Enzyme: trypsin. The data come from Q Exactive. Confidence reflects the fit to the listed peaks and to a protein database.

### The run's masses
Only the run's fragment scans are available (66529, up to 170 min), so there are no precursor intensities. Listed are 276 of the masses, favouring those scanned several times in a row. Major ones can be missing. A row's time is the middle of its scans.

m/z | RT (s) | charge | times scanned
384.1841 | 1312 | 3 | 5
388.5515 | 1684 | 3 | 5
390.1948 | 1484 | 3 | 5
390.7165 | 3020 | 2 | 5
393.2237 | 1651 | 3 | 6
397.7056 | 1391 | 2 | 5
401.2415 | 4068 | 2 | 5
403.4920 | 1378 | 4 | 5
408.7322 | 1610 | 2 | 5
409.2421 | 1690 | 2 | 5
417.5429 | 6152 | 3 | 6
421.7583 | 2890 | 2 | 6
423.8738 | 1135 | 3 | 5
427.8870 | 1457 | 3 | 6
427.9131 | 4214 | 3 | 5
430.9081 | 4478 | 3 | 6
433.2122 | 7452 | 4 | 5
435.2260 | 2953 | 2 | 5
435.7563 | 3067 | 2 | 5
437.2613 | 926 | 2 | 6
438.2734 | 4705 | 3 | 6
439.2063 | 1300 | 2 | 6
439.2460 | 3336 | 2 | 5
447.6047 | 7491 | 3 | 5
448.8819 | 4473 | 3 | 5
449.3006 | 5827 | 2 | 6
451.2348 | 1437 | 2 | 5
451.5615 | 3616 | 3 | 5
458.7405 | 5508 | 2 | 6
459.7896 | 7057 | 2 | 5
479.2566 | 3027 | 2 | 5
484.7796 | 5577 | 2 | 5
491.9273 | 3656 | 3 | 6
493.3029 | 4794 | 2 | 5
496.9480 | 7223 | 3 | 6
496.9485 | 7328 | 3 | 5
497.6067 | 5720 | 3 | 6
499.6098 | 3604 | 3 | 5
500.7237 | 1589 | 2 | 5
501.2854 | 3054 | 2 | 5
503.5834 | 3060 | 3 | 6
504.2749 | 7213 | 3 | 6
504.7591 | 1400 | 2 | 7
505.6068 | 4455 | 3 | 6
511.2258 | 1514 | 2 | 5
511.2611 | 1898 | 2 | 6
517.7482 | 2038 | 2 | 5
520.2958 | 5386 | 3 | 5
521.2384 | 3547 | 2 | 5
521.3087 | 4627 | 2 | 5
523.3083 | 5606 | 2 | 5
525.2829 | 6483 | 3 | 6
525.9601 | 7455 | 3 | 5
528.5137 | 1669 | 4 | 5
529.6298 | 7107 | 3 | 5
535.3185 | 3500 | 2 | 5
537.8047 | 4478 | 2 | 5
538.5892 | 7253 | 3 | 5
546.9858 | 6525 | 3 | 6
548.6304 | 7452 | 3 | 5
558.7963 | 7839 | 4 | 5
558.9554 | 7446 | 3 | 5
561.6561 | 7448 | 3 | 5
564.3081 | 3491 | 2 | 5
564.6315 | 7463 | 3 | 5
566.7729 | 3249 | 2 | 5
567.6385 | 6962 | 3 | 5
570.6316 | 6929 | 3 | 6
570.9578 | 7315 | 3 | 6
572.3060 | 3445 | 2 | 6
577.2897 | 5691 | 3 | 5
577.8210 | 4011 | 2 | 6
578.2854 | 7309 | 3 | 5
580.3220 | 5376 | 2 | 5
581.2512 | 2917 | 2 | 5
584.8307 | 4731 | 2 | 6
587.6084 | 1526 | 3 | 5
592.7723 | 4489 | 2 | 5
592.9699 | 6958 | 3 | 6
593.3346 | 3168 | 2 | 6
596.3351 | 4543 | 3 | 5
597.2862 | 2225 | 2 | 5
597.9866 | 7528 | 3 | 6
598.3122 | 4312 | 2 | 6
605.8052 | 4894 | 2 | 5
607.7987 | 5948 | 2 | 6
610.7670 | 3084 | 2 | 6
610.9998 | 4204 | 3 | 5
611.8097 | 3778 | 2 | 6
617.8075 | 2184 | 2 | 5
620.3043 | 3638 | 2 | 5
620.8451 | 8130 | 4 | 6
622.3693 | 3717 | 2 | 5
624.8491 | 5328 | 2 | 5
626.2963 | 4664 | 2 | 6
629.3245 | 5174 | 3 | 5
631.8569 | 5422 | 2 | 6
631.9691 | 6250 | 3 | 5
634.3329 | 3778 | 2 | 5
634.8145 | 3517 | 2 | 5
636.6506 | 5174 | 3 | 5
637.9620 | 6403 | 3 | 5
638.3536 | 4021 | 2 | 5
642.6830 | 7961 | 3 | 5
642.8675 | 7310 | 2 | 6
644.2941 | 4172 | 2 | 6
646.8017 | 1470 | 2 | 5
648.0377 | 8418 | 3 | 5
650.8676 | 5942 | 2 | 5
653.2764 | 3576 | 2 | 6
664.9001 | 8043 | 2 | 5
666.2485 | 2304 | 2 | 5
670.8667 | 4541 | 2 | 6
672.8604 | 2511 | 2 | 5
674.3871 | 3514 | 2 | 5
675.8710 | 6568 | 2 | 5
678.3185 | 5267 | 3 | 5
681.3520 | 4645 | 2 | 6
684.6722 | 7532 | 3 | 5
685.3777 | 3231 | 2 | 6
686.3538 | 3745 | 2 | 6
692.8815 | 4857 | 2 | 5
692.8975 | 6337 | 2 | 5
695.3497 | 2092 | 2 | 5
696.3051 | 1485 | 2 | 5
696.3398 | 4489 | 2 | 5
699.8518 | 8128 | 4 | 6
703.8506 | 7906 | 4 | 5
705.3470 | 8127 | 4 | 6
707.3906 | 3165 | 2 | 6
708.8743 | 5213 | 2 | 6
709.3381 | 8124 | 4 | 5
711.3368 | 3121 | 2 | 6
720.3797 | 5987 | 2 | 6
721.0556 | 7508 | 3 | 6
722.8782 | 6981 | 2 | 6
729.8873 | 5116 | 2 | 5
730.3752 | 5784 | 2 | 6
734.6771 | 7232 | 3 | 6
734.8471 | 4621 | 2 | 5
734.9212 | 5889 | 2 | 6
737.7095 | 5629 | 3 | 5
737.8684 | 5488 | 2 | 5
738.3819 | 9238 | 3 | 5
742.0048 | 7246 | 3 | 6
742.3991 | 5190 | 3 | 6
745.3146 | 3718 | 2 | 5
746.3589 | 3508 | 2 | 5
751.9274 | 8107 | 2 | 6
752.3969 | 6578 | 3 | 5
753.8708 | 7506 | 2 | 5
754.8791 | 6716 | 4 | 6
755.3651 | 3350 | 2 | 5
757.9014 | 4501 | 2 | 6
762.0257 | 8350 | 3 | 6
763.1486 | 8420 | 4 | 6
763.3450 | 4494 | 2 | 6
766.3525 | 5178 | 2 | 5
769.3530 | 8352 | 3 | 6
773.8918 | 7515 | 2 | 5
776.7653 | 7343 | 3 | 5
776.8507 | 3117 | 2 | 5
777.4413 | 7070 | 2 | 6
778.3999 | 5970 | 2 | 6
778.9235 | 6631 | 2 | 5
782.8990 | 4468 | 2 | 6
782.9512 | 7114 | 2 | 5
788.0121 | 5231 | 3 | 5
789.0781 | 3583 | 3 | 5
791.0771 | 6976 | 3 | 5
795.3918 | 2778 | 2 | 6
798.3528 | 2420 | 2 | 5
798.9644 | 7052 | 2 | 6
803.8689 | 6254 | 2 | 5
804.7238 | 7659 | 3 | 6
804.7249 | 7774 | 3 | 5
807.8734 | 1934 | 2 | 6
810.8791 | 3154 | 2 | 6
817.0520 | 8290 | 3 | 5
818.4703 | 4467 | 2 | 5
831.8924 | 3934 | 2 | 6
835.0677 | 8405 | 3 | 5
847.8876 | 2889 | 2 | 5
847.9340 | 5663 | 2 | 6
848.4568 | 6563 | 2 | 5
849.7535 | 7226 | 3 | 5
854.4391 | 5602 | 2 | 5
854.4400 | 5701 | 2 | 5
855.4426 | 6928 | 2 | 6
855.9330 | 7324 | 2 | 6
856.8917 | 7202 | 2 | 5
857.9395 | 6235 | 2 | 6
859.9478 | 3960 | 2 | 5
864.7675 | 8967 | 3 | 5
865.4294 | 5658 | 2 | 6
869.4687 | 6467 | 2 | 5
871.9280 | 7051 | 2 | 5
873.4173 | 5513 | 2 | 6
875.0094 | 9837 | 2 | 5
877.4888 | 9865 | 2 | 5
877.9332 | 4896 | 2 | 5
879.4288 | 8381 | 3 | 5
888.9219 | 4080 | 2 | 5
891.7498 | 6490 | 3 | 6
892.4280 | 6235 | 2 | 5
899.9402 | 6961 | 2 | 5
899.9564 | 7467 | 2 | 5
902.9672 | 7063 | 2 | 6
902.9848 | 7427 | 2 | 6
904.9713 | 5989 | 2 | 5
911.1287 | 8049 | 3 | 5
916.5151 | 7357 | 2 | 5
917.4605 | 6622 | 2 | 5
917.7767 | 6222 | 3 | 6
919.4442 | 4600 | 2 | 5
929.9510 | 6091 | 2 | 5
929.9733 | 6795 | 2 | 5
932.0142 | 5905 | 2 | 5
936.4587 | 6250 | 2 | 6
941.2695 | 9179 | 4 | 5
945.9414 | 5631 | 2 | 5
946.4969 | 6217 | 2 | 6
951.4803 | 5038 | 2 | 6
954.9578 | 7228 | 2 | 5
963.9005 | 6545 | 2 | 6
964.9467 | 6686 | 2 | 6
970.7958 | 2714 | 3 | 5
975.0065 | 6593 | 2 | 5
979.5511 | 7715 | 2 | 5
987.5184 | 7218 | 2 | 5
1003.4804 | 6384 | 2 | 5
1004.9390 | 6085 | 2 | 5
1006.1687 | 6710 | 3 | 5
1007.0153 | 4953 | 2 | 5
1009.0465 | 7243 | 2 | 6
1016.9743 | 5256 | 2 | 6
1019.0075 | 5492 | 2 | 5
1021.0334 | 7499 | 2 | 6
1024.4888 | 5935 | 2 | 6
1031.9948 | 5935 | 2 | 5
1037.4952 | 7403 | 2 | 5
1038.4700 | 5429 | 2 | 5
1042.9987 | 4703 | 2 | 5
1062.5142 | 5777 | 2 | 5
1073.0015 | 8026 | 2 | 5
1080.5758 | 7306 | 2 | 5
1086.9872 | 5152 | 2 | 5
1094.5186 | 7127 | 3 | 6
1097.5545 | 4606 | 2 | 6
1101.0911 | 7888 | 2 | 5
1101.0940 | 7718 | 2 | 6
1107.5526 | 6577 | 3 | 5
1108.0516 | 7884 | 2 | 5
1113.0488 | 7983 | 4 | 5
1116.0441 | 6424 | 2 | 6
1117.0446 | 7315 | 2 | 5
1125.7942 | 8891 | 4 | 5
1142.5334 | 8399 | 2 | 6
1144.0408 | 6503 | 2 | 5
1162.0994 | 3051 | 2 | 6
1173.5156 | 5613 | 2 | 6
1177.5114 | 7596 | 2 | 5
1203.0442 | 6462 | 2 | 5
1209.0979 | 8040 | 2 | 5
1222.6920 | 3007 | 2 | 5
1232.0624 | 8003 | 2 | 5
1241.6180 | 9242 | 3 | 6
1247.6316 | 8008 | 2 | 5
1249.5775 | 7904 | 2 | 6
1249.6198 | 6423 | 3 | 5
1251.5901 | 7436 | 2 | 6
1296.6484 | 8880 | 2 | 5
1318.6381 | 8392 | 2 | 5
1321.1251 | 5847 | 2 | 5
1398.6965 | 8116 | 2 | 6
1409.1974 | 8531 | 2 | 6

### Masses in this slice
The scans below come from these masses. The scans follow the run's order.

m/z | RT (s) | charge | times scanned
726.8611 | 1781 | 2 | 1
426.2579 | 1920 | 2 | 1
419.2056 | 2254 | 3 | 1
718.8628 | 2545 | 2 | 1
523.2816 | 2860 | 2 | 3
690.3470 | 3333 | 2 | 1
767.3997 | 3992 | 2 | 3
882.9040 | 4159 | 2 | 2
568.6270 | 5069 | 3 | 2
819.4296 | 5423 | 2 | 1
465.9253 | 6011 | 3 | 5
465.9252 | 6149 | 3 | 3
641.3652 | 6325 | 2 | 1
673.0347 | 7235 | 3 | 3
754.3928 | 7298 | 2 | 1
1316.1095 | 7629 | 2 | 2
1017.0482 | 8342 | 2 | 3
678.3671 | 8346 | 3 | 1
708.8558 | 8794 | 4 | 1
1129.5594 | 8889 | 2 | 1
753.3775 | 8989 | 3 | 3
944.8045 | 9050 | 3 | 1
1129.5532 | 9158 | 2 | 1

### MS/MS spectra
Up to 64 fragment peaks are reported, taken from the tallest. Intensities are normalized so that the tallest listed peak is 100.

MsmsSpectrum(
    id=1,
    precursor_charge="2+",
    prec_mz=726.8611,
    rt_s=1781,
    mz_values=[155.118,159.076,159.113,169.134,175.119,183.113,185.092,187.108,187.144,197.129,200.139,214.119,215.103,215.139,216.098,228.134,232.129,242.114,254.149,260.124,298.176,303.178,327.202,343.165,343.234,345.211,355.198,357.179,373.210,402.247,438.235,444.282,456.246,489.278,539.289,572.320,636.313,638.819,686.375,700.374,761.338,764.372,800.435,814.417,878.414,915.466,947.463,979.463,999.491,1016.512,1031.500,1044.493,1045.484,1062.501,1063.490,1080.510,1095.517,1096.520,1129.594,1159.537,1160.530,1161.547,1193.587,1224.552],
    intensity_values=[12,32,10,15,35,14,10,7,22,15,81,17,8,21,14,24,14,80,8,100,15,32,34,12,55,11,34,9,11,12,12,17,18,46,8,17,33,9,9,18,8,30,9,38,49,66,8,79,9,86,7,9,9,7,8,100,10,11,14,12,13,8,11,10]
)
Peak annotations:
159.076,b2+
159.113,internal SV-CO
175.119,y1+
187.108,internal SV
187.144,internal TL-CO
197.129,internal TL-H2O
200.139,internal VQ-CO
215.139,internal TL
216.098,internal TN
228.134,internal VQ
232.129,a3+
242.114,b3-H2O+
260.124,b3+
303.178,y2+
345.211,a4+
355.198,b4-H2O+
373.210,b4+
402.247,y3+
456.246,b5-H2O+
489.278,y4+
636.313,y5+
638.819,y11-H2O++
700.374,y6-CH4SO+
764.372,y6+
814.417,y7-CH4SO+
878.414,y7+
915.466,y8-CH4SO+
979.463,y8+
1016.512,y9-CH4SO+
1062.501,y9-H2O+
1063.490,y9-NH3+
1080.510,y9+
1129.594,y10-CH4SO+
1193.587,y10+
Top hit: TGTLTTNQM(+15.99)SVQR (99%)

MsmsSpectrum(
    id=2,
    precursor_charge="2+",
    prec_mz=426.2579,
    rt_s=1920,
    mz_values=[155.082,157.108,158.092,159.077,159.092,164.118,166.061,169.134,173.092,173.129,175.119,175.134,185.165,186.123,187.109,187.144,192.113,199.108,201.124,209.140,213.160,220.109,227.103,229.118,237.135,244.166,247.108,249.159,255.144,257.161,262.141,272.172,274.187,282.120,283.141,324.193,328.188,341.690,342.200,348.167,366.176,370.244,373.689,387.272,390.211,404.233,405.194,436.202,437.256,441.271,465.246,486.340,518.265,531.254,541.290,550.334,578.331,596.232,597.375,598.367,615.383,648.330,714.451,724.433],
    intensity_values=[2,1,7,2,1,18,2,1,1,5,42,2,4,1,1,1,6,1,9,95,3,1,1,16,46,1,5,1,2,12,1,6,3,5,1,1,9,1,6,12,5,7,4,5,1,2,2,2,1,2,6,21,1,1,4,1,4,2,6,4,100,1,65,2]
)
Peak annotations:
157.108,y1-H2O+
158.092,y1-NH3+
175.119,y1+
185.165,internal VI-CO
201.124,internal VE-CO
209.140,a2+
213.160,internal VI
229.118,internal VE
237.135,b2+
257.161,y2-NH3+
274.187,y2+
324.193,internal EVI-H2O
328.188,internal VEV
342.200,internal EVI
348.167,b3-H2O+
366.176,b3+
370.244,y3-NH3+
387.272,y3+
441.271,internal VEVI
465.246,b4+
486.340,y4+
550.334,a5+
578.331,b5+
597.375,y5-H2O+
615.383,y5+
714.451,y6+
Top hit: HVEVIVR (99%)

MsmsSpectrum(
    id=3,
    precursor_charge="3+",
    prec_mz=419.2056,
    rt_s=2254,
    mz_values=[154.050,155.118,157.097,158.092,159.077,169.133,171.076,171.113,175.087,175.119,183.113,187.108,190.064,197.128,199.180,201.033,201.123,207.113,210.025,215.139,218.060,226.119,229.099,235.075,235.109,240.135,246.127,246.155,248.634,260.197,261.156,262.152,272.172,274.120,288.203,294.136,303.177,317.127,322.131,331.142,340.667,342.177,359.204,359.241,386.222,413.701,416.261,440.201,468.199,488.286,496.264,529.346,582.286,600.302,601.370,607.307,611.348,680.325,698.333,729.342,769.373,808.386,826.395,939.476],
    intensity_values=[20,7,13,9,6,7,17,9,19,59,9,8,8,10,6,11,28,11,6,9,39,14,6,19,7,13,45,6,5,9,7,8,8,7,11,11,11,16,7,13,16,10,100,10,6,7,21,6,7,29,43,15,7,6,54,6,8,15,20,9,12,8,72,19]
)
Peak annotations:
158.092,y1-NH3+
171.113,b2+
175.119,y1+
248.634,y4++
262.152,y2+
317.127,internal C(+57.02)VG
331.142,b3+
342.177,y3-NH3+
359.204,y3+
413.701,y7++
440.201,b8-H2O++
468.199,internal GSWH
496.264,y4+
769.373,y6+
808.386,y7-H2O+
826.395,y7+
Top hit: VAC(+57.02)VGSWHPSR (99%)

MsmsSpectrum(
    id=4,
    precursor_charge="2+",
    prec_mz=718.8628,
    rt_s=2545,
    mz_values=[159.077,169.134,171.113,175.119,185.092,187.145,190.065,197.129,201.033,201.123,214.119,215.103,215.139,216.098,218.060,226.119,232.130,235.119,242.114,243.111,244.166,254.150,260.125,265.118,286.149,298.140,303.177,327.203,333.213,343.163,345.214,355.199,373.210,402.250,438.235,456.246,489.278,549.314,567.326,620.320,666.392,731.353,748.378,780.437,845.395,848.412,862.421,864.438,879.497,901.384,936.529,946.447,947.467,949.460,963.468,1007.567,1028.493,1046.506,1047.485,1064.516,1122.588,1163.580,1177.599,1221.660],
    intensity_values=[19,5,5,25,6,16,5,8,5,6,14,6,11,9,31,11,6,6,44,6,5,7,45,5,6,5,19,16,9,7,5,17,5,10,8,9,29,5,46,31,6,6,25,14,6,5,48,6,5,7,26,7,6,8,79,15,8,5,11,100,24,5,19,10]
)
Relative to scan 1, the neutral mass is about 16.00 Da lighter. Recurring here: scan 1's b2+, b3+, b4+, y1+, y2+, y3+ and y4+. Shifted by that mass: that scan's y5+ to 620.320, y6+ to 748.378, y7+ to 862.421, y8+ to 963.468, y9+ to 1064.516.
Peak annotations:
159.077,b2+
175.119,y1+
187.145,internal TL-CO
197.129,internal TL-H2O
215.139,internal TL
216.098,internal TN
232.130,a3+
242.114,b3-H2O+
243.111,internal NQ
260.125,b3+
286.149,y2-NH3+
303.177,y2+
345.214,a4+
355.199,b4-H2O+
373.210,b4+
402.250,y3+
456.246,b5-H2O+
489.278,y4+
620.320,y5+
731.353,y6-NH3+
748.378,y6+
845.395,y7-NH3+
862.421,y7+
946.447,y8-NH3+
963.468,y8+
1046.506,y9-H2O+
1047.485,y9-NH3+
1064.516,y9+
1177.599,y10+
Top hit: TGTLTTNQMSVQR (99%)

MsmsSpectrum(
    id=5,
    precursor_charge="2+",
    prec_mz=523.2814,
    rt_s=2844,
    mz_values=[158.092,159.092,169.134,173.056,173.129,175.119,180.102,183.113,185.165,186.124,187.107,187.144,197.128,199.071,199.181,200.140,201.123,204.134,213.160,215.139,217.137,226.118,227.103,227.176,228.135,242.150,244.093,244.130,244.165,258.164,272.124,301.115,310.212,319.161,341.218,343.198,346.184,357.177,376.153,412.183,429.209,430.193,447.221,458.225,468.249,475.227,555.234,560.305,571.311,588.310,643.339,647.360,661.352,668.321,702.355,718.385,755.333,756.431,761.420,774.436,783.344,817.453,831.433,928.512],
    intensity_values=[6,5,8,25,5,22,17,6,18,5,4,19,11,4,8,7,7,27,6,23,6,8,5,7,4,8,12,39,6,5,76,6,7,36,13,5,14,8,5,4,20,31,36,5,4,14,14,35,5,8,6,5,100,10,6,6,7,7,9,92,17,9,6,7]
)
Peak annotations:
173.056,b2+
185.165,internal VI-CO
186.124,y2-H2O+
187.107,y2-NH3+
187.144,internal IT-CO
197.128,internal IT-H2O
204.134,y2+
213.160,internal VI
215.139,internal IT
242.150,internal IQ
244.093,internal QD
244.130,a3+
272.124,b3+
301.115,internal QDG
319.161,y3+
343.198,internal TIQ
357.177,internal IQD
429.209,y4-H2O+
430.193,y4-NH3+
447.221,y4+
458.225,internal TIQD
468.249,b5-H2O+
560.305,y5+
643.339,y6-H2O+
661.352,y6+
756.431,y7-H2O+
774.436,y7+
Top hit: DGVITIQDGK (99%)

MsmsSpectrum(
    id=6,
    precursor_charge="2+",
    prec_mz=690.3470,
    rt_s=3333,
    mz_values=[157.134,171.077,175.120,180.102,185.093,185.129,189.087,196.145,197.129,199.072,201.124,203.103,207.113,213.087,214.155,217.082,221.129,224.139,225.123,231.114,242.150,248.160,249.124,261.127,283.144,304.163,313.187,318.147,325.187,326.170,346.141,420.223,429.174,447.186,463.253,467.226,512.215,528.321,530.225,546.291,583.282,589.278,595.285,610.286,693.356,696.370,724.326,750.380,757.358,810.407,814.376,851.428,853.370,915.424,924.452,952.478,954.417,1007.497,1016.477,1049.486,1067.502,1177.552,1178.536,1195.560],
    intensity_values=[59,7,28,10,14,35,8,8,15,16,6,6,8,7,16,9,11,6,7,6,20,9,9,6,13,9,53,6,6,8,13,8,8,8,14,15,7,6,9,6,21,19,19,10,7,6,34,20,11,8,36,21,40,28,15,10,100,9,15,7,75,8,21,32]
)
Peak annotations:
157.134,a2+
175.120,y1+
185.129,b2+
214.155,internal IQ-CO
242.150,internal IQ
304.163,y2+
313.187,b3+
467.226,y3+
589.278,y9-H2O++
595.285,y4+
724.326,y5+
853.370,y6+
954.417,y7+
1049.486,y8-H2O+
1067.502,y8+
1177.552,y9-H2O+
1178.536,y9-NH3+
1195.560,y9+
Top hit: AIQLTEEQYER (99%)

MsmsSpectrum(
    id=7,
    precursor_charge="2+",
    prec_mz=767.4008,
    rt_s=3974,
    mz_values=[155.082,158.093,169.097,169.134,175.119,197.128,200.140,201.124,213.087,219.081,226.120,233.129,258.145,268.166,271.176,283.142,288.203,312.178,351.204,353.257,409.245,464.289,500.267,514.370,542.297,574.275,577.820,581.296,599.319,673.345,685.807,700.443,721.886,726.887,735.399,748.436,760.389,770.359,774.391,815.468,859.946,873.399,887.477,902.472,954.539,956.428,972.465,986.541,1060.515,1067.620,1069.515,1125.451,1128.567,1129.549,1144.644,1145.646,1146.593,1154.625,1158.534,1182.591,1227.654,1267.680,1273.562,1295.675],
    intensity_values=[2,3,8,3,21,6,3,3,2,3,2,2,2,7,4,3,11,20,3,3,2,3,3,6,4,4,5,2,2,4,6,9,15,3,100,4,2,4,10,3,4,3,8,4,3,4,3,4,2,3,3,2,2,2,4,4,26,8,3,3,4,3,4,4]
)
Peak annotations:
155.082,b2-CH4SO+
158.093,y1-NH3+
175.119,y1+
219.081,b2+
226.120,b3-CH4SO+
271.176,y2-NH3+
288.203,y2+
514.370,y4+
700.443,y6+
735.399,prec-CH4SO++
770.359,b7-CH4SO+
815.468,y7+
954.539,y8-NH3+
956.428,b9-CH4SO+
1067.620,y9-NH3+
1069.515,b10-CH4SO+
1182.591,b11-CH4SO+
1227.654,y10-NH3+
1295.675,b12-CH4SO+
Top hit: M(+15.99)AAC(+57.02)LRDGEIILR (99%)

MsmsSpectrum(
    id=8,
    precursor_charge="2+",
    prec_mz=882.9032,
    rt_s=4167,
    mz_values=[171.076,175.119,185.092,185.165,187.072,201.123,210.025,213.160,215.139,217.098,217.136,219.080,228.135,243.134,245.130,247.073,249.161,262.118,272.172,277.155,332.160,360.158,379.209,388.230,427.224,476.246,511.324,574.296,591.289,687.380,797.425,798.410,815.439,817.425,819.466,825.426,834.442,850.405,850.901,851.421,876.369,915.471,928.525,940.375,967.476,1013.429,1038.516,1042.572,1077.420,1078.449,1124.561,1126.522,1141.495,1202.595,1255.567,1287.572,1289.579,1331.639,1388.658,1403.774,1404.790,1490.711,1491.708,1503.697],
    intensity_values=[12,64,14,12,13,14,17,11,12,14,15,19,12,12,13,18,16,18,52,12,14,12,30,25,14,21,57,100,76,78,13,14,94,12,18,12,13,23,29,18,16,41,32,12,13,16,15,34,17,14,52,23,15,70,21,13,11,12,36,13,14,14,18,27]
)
Peak annotations:
175.119,y1+
262.118,b2+
388.230,y3+
574.296,y5+
687.380,y6+
797.425,y7-H2O+
798.410,y7-NH3+
815.439,y7+
928.525,y8+
1042.572,y9+
1202.595,y10+
1331.639,y11+
1388.658,y12+
1503.697,y13+
Top hit: FNDGEC(+57.02)NIQLGENVR (99%)

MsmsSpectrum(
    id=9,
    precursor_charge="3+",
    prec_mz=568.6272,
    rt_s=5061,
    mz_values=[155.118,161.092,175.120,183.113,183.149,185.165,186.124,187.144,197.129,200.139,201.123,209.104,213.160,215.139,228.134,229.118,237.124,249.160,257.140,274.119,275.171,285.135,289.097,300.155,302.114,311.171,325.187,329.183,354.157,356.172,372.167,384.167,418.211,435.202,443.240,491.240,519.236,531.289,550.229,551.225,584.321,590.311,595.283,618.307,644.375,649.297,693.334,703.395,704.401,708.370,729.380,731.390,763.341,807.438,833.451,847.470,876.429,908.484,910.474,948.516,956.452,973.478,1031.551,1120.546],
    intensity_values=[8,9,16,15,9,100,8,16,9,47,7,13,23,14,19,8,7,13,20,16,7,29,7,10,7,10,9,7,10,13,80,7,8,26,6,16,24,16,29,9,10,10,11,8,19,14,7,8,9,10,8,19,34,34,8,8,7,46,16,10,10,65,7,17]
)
Peak annotations:
185.165,a2+
213.160,b2+
325.187,internal PIN
356.172,internal AHF
372.167,internal YAH
519.236,internal YAHF
550.229,y4+
584.321,b5+
649.297,y5+
703.395,a6+
731.390,b6+
763.341,y6+
876.429,y7+
956.452,y8-NH3+
973.478,y8+
1120.546,y9+
Top hit: LVYAHFPINVNC(+57.02)EK (99%)

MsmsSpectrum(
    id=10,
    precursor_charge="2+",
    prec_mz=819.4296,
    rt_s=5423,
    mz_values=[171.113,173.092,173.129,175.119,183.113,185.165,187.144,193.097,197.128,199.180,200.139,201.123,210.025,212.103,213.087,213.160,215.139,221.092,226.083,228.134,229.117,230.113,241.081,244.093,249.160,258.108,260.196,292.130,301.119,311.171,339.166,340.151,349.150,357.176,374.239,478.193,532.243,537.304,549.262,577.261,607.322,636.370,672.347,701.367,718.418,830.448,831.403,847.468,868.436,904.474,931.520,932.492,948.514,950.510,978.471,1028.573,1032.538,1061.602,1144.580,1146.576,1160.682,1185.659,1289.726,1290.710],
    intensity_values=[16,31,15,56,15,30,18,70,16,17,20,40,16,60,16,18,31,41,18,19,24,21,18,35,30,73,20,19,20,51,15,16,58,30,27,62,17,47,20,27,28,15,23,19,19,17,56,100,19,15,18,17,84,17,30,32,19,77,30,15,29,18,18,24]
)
Peak annotations:
193.097,a2+
221.092,b2+
260.196,y2+
311.171,internal PNV
339.166,internal QEV-H2O
349.150,b3+
357.176,internal QEV
374.239,y3+
478.193,b4+
537.304,y4+
577.261,b5+
636.370,y5+
830.448,y7-NH3+
847.468,y7+
948.514,y8+
1061.602,y9+
Top hit: GYQEVITPNVYNLK (99%)

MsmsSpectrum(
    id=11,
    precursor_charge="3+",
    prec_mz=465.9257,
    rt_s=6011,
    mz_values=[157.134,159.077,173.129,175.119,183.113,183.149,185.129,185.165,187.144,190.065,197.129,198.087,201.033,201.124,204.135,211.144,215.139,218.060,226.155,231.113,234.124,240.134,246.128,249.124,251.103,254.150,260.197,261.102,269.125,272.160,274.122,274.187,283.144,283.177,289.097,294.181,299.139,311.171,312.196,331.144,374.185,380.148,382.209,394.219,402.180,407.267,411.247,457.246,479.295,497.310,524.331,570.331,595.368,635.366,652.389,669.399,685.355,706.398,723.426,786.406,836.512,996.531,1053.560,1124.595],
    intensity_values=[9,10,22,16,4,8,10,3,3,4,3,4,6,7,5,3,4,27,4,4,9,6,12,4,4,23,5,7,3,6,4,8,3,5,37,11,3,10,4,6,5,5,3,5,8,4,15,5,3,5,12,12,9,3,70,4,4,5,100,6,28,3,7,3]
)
Peak annotations:
157.134,internal IA-CO
159.077,b2+
173.129,internal SI-CO
175.119,y1+
183.113,internal SI-H2O
185.129,internal IA
190.065,internal GC(+57.02)-CO
201.124,internal SI
218.060,internal GC(+57.02)
246.128,internal C(+57.02)I-CO
254.150,b3-H2O+
272.160,b3+
274.122,internal C(+57.02)I
274.187,y2+
289.097,internal AGC(+57.02)
331.144,internal GC(+57.02)I
382.209,b5-H2O+
394.219,y3-NH3+
402.180,internal IAGC(+57.02)
411.247,y3+
524.331,y4+
595.368,y5+
635.366,y6-NH3+
652.389,y6+
706.398,y7-NH3+
723.426,y7+
836.512,y8+
1053.560,y10+
1124.595,y11+
Top hit: ASIAGC(+57.02)IAGALHVR (99%)

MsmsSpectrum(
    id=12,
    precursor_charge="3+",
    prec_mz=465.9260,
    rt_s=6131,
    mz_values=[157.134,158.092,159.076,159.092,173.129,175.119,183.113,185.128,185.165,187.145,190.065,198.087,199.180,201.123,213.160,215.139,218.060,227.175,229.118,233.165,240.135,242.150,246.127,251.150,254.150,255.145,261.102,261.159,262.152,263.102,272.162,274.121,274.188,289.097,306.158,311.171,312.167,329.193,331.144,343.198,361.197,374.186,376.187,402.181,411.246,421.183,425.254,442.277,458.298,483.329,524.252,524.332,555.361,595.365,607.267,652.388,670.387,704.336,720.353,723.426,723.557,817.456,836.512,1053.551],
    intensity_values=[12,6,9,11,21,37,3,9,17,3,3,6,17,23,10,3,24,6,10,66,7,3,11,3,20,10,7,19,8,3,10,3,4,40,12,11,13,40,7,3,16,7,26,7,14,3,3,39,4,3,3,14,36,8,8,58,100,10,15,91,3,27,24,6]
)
Same precursor as scan 11, but 2 min later. Shared peaks include that scan's y2+, y3+, y4+, y5+, y6+, y7+, y8+ and y10+.
Peak annotations:
158.092,y1-NH3+
159.076,b2+
175.119,y1+
242.150,internal IAG
254.150,b3-H2O+
272.162,b3+
274.188,y2+
289.097,internal AGC(+57.02)
331.144,internal GC(+57.02)I
343.198,b4+
402.181,internal IAGC(+57.02)
411.246,y3+
524.332,y4+
595.365,y5+
652.388,y6+
723.426,y7+
836.512,y8+
1053.551,y10+
Top hit: ASIAGC(+57.02)IAGALHVR (99%)

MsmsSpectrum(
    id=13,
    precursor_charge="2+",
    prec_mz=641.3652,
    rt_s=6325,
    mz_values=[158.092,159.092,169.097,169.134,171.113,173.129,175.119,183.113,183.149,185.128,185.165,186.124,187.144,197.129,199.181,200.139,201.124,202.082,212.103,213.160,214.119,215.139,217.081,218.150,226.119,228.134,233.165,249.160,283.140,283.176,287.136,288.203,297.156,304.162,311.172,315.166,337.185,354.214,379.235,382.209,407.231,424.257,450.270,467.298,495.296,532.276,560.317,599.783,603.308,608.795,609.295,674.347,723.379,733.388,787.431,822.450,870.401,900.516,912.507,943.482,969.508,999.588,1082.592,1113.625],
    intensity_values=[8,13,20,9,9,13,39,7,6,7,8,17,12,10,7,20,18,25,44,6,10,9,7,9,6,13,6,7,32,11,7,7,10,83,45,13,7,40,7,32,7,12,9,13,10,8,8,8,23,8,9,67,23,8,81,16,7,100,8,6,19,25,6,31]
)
Peak annotations:
158.092,y1-NH3+
169.097,b2+
175.119,y1+
185.128,internal LA
185.165,internal VL-CO
186.124,internal NV-CO
212.103,internal PN
213.160,internal VL
214.119,internal NV
283.140,b3+
287.136,y2-NH3+
304.162,y2+
311.172,internal PNV
354.214,a4+
382.209,b4+
424.257,internal PNVL
467.298,a5+
495.296,b5+
532.276,y4+
603.308,y5+
674.347,y6+
787.431,y7+
900.516,y8+
999.588,y9+
1113.625,y10+
Top hit: APNVLLAAIDER (99%)

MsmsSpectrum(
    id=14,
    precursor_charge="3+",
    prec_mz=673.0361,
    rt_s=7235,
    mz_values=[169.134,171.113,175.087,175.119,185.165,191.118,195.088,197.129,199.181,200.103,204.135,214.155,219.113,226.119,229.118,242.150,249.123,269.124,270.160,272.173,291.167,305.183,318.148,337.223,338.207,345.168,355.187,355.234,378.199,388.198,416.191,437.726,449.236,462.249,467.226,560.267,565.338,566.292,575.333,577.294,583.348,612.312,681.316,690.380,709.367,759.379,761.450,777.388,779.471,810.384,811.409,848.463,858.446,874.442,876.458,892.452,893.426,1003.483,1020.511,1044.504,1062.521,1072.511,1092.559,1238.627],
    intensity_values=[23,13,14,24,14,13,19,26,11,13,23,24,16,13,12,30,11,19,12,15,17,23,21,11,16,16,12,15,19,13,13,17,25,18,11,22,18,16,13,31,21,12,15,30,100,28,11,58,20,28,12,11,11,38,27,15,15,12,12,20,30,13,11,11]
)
Peak annotations:
169.134,internal PV-CO
191.118,internal FA-CO
197.129,internal PV
200.103,internal AQ
204.135,y2+
214.155,a2+
219.113,internal FA
229.118,internal VE
242.150,b2+
291.167,y3+
337.223,b3-H2O+
338.207,b3-NH3+
355.234,b3+
378.199,y4+
437.726,y8-H2O++
449.236,y5+
560.267,y6-NH3+
565.338,b5-H2O+
577.294,y6+
583.348,b5+
690.380,y7+
761.450,b7-H2O+
779.471,b7+
874.442,y8-H2O+
892.452,y8+
1003.483,y9-NH3+
1020.511,y9+
1238.627,y11+
Top hit: QILVEPVFAQW(+15.99)IQASSGK (70%)

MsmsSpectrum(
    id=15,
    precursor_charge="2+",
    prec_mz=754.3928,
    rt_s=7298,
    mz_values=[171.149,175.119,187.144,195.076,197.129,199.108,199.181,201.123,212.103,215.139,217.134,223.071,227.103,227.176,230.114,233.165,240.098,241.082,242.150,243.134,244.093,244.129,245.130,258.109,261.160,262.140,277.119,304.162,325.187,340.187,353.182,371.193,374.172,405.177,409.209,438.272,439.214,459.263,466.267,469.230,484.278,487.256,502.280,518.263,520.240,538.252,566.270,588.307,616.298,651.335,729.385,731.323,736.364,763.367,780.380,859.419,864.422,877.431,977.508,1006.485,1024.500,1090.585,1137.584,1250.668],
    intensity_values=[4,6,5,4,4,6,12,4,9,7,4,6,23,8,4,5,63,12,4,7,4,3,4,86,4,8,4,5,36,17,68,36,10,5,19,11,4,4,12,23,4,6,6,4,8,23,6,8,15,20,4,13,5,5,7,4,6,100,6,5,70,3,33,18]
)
Peak annotations:
199.108,internal PE-CO
199.181,internal II-CO
215.139,internal EI-CO
217.134,internal FP-CO
227.103,internal PE
227.176,internal II
230.114,a2+
233.165,internal IF-CO
240.098,b2-H2O+
241.082,b2-NH3+
242.150,internal QI
243.134,internal EI
244.129,y2-H2O+
245.130,internal FP
258.109,b2+
261.160,internal IF
262.140,y2+
277.119,internal EF
340.187,internal PEI
353.182,b3-H2O+
371.193,b3+
374.172,internal FPE
409.209,y3+
439.214,y7++
466.267,b4-H2O+
469.230,internal PEIE
484.278,b4+
487.256,internal IFPE
520.240,y4-H2O+
538.252,y4+
616.298,internal PEIEF
651.335,y5+
731.323,internal PEIEFD
780.380,y6+
859.419,y7-H2O+
877.431,y7+
1006.485,y8-H2O+
1024.500,y8+
1137.584,y9+
1250.668,y10+
Top hit: EQIIFPEIEFDK (99%)

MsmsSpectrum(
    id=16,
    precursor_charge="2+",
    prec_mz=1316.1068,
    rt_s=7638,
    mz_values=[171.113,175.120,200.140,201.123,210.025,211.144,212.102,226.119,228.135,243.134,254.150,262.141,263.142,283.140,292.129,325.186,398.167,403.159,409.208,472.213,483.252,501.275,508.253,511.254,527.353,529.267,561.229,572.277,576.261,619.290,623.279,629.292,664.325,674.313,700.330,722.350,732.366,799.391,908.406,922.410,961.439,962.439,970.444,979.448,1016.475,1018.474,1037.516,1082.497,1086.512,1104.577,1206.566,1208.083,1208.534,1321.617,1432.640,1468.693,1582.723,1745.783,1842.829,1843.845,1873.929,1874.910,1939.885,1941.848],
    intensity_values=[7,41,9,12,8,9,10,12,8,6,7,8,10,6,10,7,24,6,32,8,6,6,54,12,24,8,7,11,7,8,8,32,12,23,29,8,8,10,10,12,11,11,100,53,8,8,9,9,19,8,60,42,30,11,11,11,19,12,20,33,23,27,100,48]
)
Peak annotations:
171.113,b2+
175.120,y1+
200.140,internal LN-CO
228.135,internal LN
254.150,b3-H2O+
292.129,internal GAY
508.253,y4+
511.254,b6-H2O+
529.267,b6+
619.290,internal PPYNF
623.279,y5+
674.313,b7-H2O+
722.350,y6+
908.406,y8+
961.439,y9-H2O+
962.439,y9-NH3+
970.444,y17++
979.448,y9+
1208.534,y11+
1321.617,y12+
1468.693,y13+
1582.723,y14+
1745.783,y15+
1842.829,y16+
1843.845,y16+ iso1
1939.885,y17+
Top hit: LGTEGAYPPYNFLNDAGEVDGFER (99%)

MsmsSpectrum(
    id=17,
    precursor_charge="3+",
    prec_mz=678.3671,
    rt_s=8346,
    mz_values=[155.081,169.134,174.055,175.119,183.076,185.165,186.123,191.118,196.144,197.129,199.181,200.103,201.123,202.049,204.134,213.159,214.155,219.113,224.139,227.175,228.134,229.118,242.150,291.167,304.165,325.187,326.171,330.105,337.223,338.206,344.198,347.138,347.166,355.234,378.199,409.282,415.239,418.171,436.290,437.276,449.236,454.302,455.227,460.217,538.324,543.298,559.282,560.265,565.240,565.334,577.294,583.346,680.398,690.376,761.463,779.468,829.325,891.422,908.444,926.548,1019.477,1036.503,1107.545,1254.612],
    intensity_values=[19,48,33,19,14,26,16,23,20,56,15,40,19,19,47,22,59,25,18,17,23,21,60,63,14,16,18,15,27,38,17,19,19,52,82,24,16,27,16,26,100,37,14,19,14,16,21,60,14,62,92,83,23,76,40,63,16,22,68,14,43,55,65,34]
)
Peak annotations:
169.134,internal PV-CO
185.165,internal LV-CO
186.123,y2-H2O+
191.118,internal FA-CO
197.129,internal PV
199.181,internal IL-CO
200.103,internal AQ
201.123,internal VE-CO
204.134,y2+
213.159,internal LV
214.155,a2+
219.113,internal FA
224.139,b2-H2O+
227.175,internal IL
229.118,internal VE
242.150,b2+
291.167,y3+
326.171,internal VEP
337.223,b3-H2O+
338.206,b3-NH3+
344.198,internal PVF
347.138,internal QW(+31.99)
355.234,b3+
378.199,y4+
418.171,internal AQW(+31.99)
436.290,b4-H2O+
437.276,b4-NH3+
449.236,y5+
454.302,b4+
460.217,internal QW(+31.99)I
559.282,y6-H2O+
560.265,y6-NH3+
565.240,internal FAQW(+31.99)
565.334,b5-H2O+
577.294,y6+
583.346,b5+
680.398,b6+
690.376,y7+
761.463,b7-H2O+
779.468,b7+
891.422,y8-NH3+
908.444,y8+
1019.477,y9-NH3+
1036.503,y9+
1107.545,y10+
1254.612,y11+
Top hit: QILVEPVFAQW(+31.99)IQASSGK (90%)

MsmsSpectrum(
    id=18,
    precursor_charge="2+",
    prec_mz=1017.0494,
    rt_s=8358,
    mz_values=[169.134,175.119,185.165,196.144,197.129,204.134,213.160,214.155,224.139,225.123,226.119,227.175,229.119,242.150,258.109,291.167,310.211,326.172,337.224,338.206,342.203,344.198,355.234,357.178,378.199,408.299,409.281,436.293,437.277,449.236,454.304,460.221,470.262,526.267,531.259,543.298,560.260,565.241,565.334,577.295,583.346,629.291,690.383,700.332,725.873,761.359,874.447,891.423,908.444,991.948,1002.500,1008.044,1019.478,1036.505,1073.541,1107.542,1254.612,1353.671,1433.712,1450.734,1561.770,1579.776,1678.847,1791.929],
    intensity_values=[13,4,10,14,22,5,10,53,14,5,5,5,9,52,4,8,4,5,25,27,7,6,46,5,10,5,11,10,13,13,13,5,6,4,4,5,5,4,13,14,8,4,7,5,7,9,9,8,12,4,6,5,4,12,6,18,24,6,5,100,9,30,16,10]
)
Same neutral mass as scan 17, in a different charge state and at about the same time. Recurring here: scan 17's y4+, y5+, y6+, y7+, y8+, y9+, y10+ and y11+.
Peak annotations:
169.134,internal PV-CO
185.165,internal LV-CO
197.129,internal PV
204.134,y2+
213.160,internal LV
214.155,a2+
224.139,b2-H2O+
225.123,b2-NH3+
227.175,internal IL
229.119,internal VE
242.150,b2+
291.167,y3+
326.172,internal VEP
337.224,b3-H2O+
338.206,b3-NH3+
342.203,internal LVE
344.198,internal PVF
355.234,b3+
378.199,y4+
436.293,b4-H2O+
437.277,b4-NH3+
449.236,y5+
454.304,b4+
460.221,internal QW(+31.99)I
531.259,internal AQW(+31.99)I
565.241,internal FAQW(+31.99)
565.334,b5-H2O+
577.295,y6+
583.346,b5+
690.383,y7+
725.873,y13++
761.359,internal PVFAQW(+31.99)
891.423,y8-NH3+
908.444,y8+
1019.478,y9-NH3+
1036.505,y9+
1107.542,y10+
1254.612,y11+
1353.671,y12+
1433.712,y13-NH3+
1450.734,y13+
1561.770,y14-H2O+
1579.776,y14+
1678.847,y15+
1791.929,y16+
Top hit: QILVEPVFAQW(+31.99)IQASSGK (90%)

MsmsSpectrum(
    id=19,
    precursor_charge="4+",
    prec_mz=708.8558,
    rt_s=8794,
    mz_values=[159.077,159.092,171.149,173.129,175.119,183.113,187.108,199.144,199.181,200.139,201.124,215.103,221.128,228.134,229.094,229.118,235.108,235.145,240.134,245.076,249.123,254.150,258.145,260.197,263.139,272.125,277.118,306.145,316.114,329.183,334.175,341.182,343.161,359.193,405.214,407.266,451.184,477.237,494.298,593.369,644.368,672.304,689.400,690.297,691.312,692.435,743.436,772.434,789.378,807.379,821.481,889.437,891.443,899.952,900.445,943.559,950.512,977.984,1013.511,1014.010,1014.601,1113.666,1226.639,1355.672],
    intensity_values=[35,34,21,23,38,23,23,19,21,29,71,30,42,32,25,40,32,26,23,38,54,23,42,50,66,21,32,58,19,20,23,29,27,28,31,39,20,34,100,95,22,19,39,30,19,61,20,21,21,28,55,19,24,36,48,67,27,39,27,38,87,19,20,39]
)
Peak annotations:
159.077,b2+
228.134,internal VAG
240.134,b3-H2O+
258.145,b3+
260.197,y2+
272.125,internal GVD
316.114,internal DEA
329.183,internal EAK
334.175,internal VSF
341.182,b4-H2O+
343.161,internal DVAG
359.193,b4+
405.214,internal GVTF
407.266,y3+
451.184,internal TFSD
494.298,y4+
593.369,y5+
692.435,y6+
789.378,b8-H2O+
807.379,b8+
821.481,y7+
891.443,y15-NH3++
899.952,y15++
950.512,y8+
977.984,y17++
1013.511,y18++
1014.010,y18++ iso1
1226.639,y10+
1355.672,y11+
Top hit: TGVTFSDVAGVDEAKEEFEEVVSFLK (99%)

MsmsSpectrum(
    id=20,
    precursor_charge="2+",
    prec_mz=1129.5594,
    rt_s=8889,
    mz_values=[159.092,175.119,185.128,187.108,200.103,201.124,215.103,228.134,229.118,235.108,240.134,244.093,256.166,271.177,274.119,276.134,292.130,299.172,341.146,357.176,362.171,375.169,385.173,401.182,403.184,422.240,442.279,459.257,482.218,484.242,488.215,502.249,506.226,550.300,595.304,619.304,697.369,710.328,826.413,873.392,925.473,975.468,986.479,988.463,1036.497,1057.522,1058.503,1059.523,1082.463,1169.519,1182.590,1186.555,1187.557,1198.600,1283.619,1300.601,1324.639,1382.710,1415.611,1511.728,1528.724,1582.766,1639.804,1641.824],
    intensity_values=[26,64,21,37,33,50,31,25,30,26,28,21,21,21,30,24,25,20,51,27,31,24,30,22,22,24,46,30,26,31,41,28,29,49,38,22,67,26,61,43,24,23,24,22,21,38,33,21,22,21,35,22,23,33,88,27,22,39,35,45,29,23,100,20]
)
Peak annotations:
187.108,a2+
201.124,internal VT
215.103,b2+
228.134,internal QV
229.118,internal EV
235.108,internal FS
274.119,internal FSG-H2O
276.134,internal FQ
292.130,internal FSG
299.172,internal GIGA
357.176,internal EQV
362.171,b3+
422.240,y3+
488.215,b5-H2O+
506.226,b5+
550.300,y5+
619.304,b6+
697.369,y6+
826.413,y7+
925.473,y8+
975.468,b10+
1036.497,y9-NH3+
1058.503,b11-H2O+
1182.590,y10+
1187.557,b12-H2O+
1283.619,y11+
1382.710,y12+
1511.728,y13+
1582.766,y14+
1639.804,y15+
Top hit: DVFSGIGAEVTEQVEFGAFQK (99%)

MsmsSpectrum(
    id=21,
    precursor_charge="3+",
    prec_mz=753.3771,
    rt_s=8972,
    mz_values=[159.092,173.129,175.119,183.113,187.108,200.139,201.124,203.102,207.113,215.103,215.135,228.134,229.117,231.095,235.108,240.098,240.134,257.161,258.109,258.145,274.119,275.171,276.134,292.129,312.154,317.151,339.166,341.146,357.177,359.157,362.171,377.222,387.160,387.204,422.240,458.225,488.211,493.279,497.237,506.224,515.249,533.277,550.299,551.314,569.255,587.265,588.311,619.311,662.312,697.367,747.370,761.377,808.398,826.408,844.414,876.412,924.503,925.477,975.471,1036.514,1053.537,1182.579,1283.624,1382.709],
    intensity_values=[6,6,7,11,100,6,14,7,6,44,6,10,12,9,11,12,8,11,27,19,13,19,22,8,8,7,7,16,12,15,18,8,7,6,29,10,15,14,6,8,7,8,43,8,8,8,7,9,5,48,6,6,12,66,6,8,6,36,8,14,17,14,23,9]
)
Same neutral mass as scan 20, in a different charge state. Shared peaks include that scan's b10+, y3+, y5+, y6+, y7+, y8+, y10+ and y11+.
Peak annotations:
173.129,internal VT-CO
183.113,internal VT-H2O
187.108,a2+
200.139,internal QV-CO
201.124,internal VT
207.113,internal FS-CO
215.103,b2+
228.134,internal QV
229.117,internal EV
235.108,internal FS
240.098,internal EQ-H2O
257.161,y2-H2O+
258.109,internal EQ
258.145,y2-NH3+
274.119,internal FSG-H2O
275.171,y2+
276.134,internal FQ
292.129,internal FSG
339.166,internal EQV-H2O
341.146,internal TEQ-H2O
357.177,internal EQV
359.157,internal TEQ
362.171,b3+
422.240,y3+
458.225,internal VTEQ
488.211,b5-H2O+
493.279,y4+
506.224,b5+
533.277,y5-NH3+
550.299,y5+
619.311,b6+
697.367,y6+
747.370,b8+
808.398,y7-H2O+
826.408,y7+
876.412,b9+
925.477,y8+
975.471,b10+
1036.514,y9-NH3+
1053.537,y9+
1182.579,y10+
1283.624,y11+
Top hit: DVFSGIGAEVTEQVEFGAFQK (99%)

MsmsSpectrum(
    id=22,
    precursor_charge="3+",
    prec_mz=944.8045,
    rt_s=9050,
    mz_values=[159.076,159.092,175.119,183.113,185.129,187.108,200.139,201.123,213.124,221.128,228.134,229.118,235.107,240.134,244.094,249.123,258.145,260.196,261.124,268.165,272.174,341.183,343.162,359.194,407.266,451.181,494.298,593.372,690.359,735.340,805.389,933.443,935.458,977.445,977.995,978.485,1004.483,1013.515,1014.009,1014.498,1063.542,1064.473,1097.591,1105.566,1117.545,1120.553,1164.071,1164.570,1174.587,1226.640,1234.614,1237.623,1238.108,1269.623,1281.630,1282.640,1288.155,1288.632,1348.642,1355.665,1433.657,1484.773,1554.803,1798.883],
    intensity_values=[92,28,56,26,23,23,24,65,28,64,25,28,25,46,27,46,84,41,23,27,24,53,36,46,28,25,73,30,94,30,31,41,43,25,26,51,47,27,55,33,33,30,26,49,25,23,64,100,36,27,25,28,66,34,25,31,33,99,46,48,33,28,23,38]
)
Same neutral mass as scan 19, in a different charge state, but 4 min later. Recurring here: scan 19's y2+, y3+, y4+, y5+, y10+, y11+, y17++ and y18++.
Peak annotations:
159.076,b2+
228.134,internal VAG
240.134,b3-H2O+
258.145,b3+
260.196,y2+
341.183,b4-H2O+
343.162,internal DVAG
359.194,b4+
407.266,y3+
451.181,internal TFSD
494.298,y4+
593.372,y5+
933.443,b18-NH3++
935.458,b10+
977.995,y17++
1004.483,y18-H2O++
1013.515,y18++
1014.009,y18++ iso1
1097.591,y9+
1120.553,y20++
1164.071,y21++
1164.570,y21++ iso1
1226.640,y10+
1237.623,y22++
1355.665,y11+
1554.803,y13+
1798.883,y15+
Top hit: TGVTFSDVAGVDEAKEEFEEVVSFLK (99%)

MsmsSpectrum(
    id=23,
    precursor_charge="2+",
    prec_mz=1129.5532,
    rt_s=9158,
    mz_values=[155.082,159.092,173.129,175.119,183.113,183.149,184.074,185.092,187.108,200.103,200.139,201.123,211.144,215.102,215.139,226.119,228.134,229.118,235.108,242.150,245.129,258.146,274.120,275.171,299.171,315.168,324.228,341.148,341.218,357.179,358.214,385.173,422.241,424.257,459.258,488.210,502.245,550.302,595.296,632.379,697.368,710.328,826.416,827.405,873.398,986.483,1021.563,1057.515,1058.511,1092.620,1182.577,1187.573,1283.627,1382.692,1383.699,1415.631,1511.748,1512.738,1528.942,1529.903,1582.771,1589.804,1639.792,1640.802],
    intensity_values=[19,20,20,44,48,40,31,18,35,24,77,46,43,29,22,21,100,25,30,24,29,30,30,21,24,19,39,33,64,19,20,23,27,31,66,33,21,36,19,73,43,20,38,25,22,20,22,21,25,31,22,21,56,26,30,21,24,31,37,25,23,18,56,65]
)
Same precursor as scan 20, but 4 min later. Shared peaks include that scan's y6+, y7+, y10+, y11+, y12+, y13+, y14+ and y15+.
Peak annotations:
187.108,a2+
215.102,b2+
228.134,internal GIG
242.150,internal IGA
258.146,y2-NH3+
275.171,y2+
299.171,internal GIGA
315.168,internal SGIG
357.179,internal EQV
422.241,y3+
488.210,b5-H2O+
550.302,y5+
697.368,y6+
826.416,y7+
1058.511,b11-H2O+
1182.577,y10+
1187.573,b12-H2O+
1283.627,y11+
1382.692,y12+
1383.699,y12+ iso1
1511.748,y13+
1512.738,y13+ iso1
1582.771,y14+
1639.792,y15+
1640.802,y15+ iso1
Top hit: DVFSGIGAEVTEQVEFGAFQK (99%)

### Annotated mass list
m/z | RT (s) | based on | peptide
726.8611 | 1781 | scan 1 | TGTLTTNQM(+15.99)SVQR
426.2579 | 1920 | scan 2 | HVEVIVR
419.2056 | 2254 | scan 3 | VAC(+57.02)VGSWHPSR
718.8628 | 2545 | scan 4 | TGTLTTNQMSVQR
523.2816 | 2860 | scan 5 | DGVITIQDGK
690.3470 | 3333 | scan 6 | AIQLTEEQYER
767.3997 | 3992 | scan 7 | M(+15.99)AAC(+57.02)LRDGEIILR
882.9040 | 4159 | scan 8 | FNDGEC(+57.02)NIQLGENVR
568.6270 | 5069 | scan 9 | LVYAHFPINVNC(+57.02)EK
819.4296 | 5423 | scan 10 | GYQEVITPNVYNLK
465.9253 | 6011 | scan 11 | ASIAGC(+57.02)IAGALHVR
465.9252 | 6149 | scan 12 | ASIAGC(+57.02)IAGALHVR
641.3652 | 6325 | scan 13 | APNVLLAAIDER
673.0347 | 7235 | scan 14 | QILVEPVFAQW(+15.99)IQASSGK (uncertain)
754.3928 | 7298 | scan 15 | EQIIFPEIEFDK
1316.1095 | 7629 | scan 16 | LGTEGAYPPYNFLNDAGEVDGFER
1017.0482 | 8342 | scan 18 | QILVEPVFAQW(+31.99)IQASSGK
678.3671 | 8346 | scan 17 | QILVEPVFAQW(+31.99)IQASSGK
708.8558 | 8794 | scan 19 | TGVTFSDVAGVDEAKEEFEEVVSFLK
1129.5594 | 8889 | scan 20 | DVFSGIGAEVTEQVEFGAFQK
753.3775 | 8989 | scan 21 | DVFSGIGAEVTEQVEFGAFQK
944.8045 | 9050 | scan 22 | TGVTFSDVAGVDEAKEEFEEVVSFLK
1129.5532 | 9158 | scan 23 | DVFSGIGAEVTEQVEFGAFQK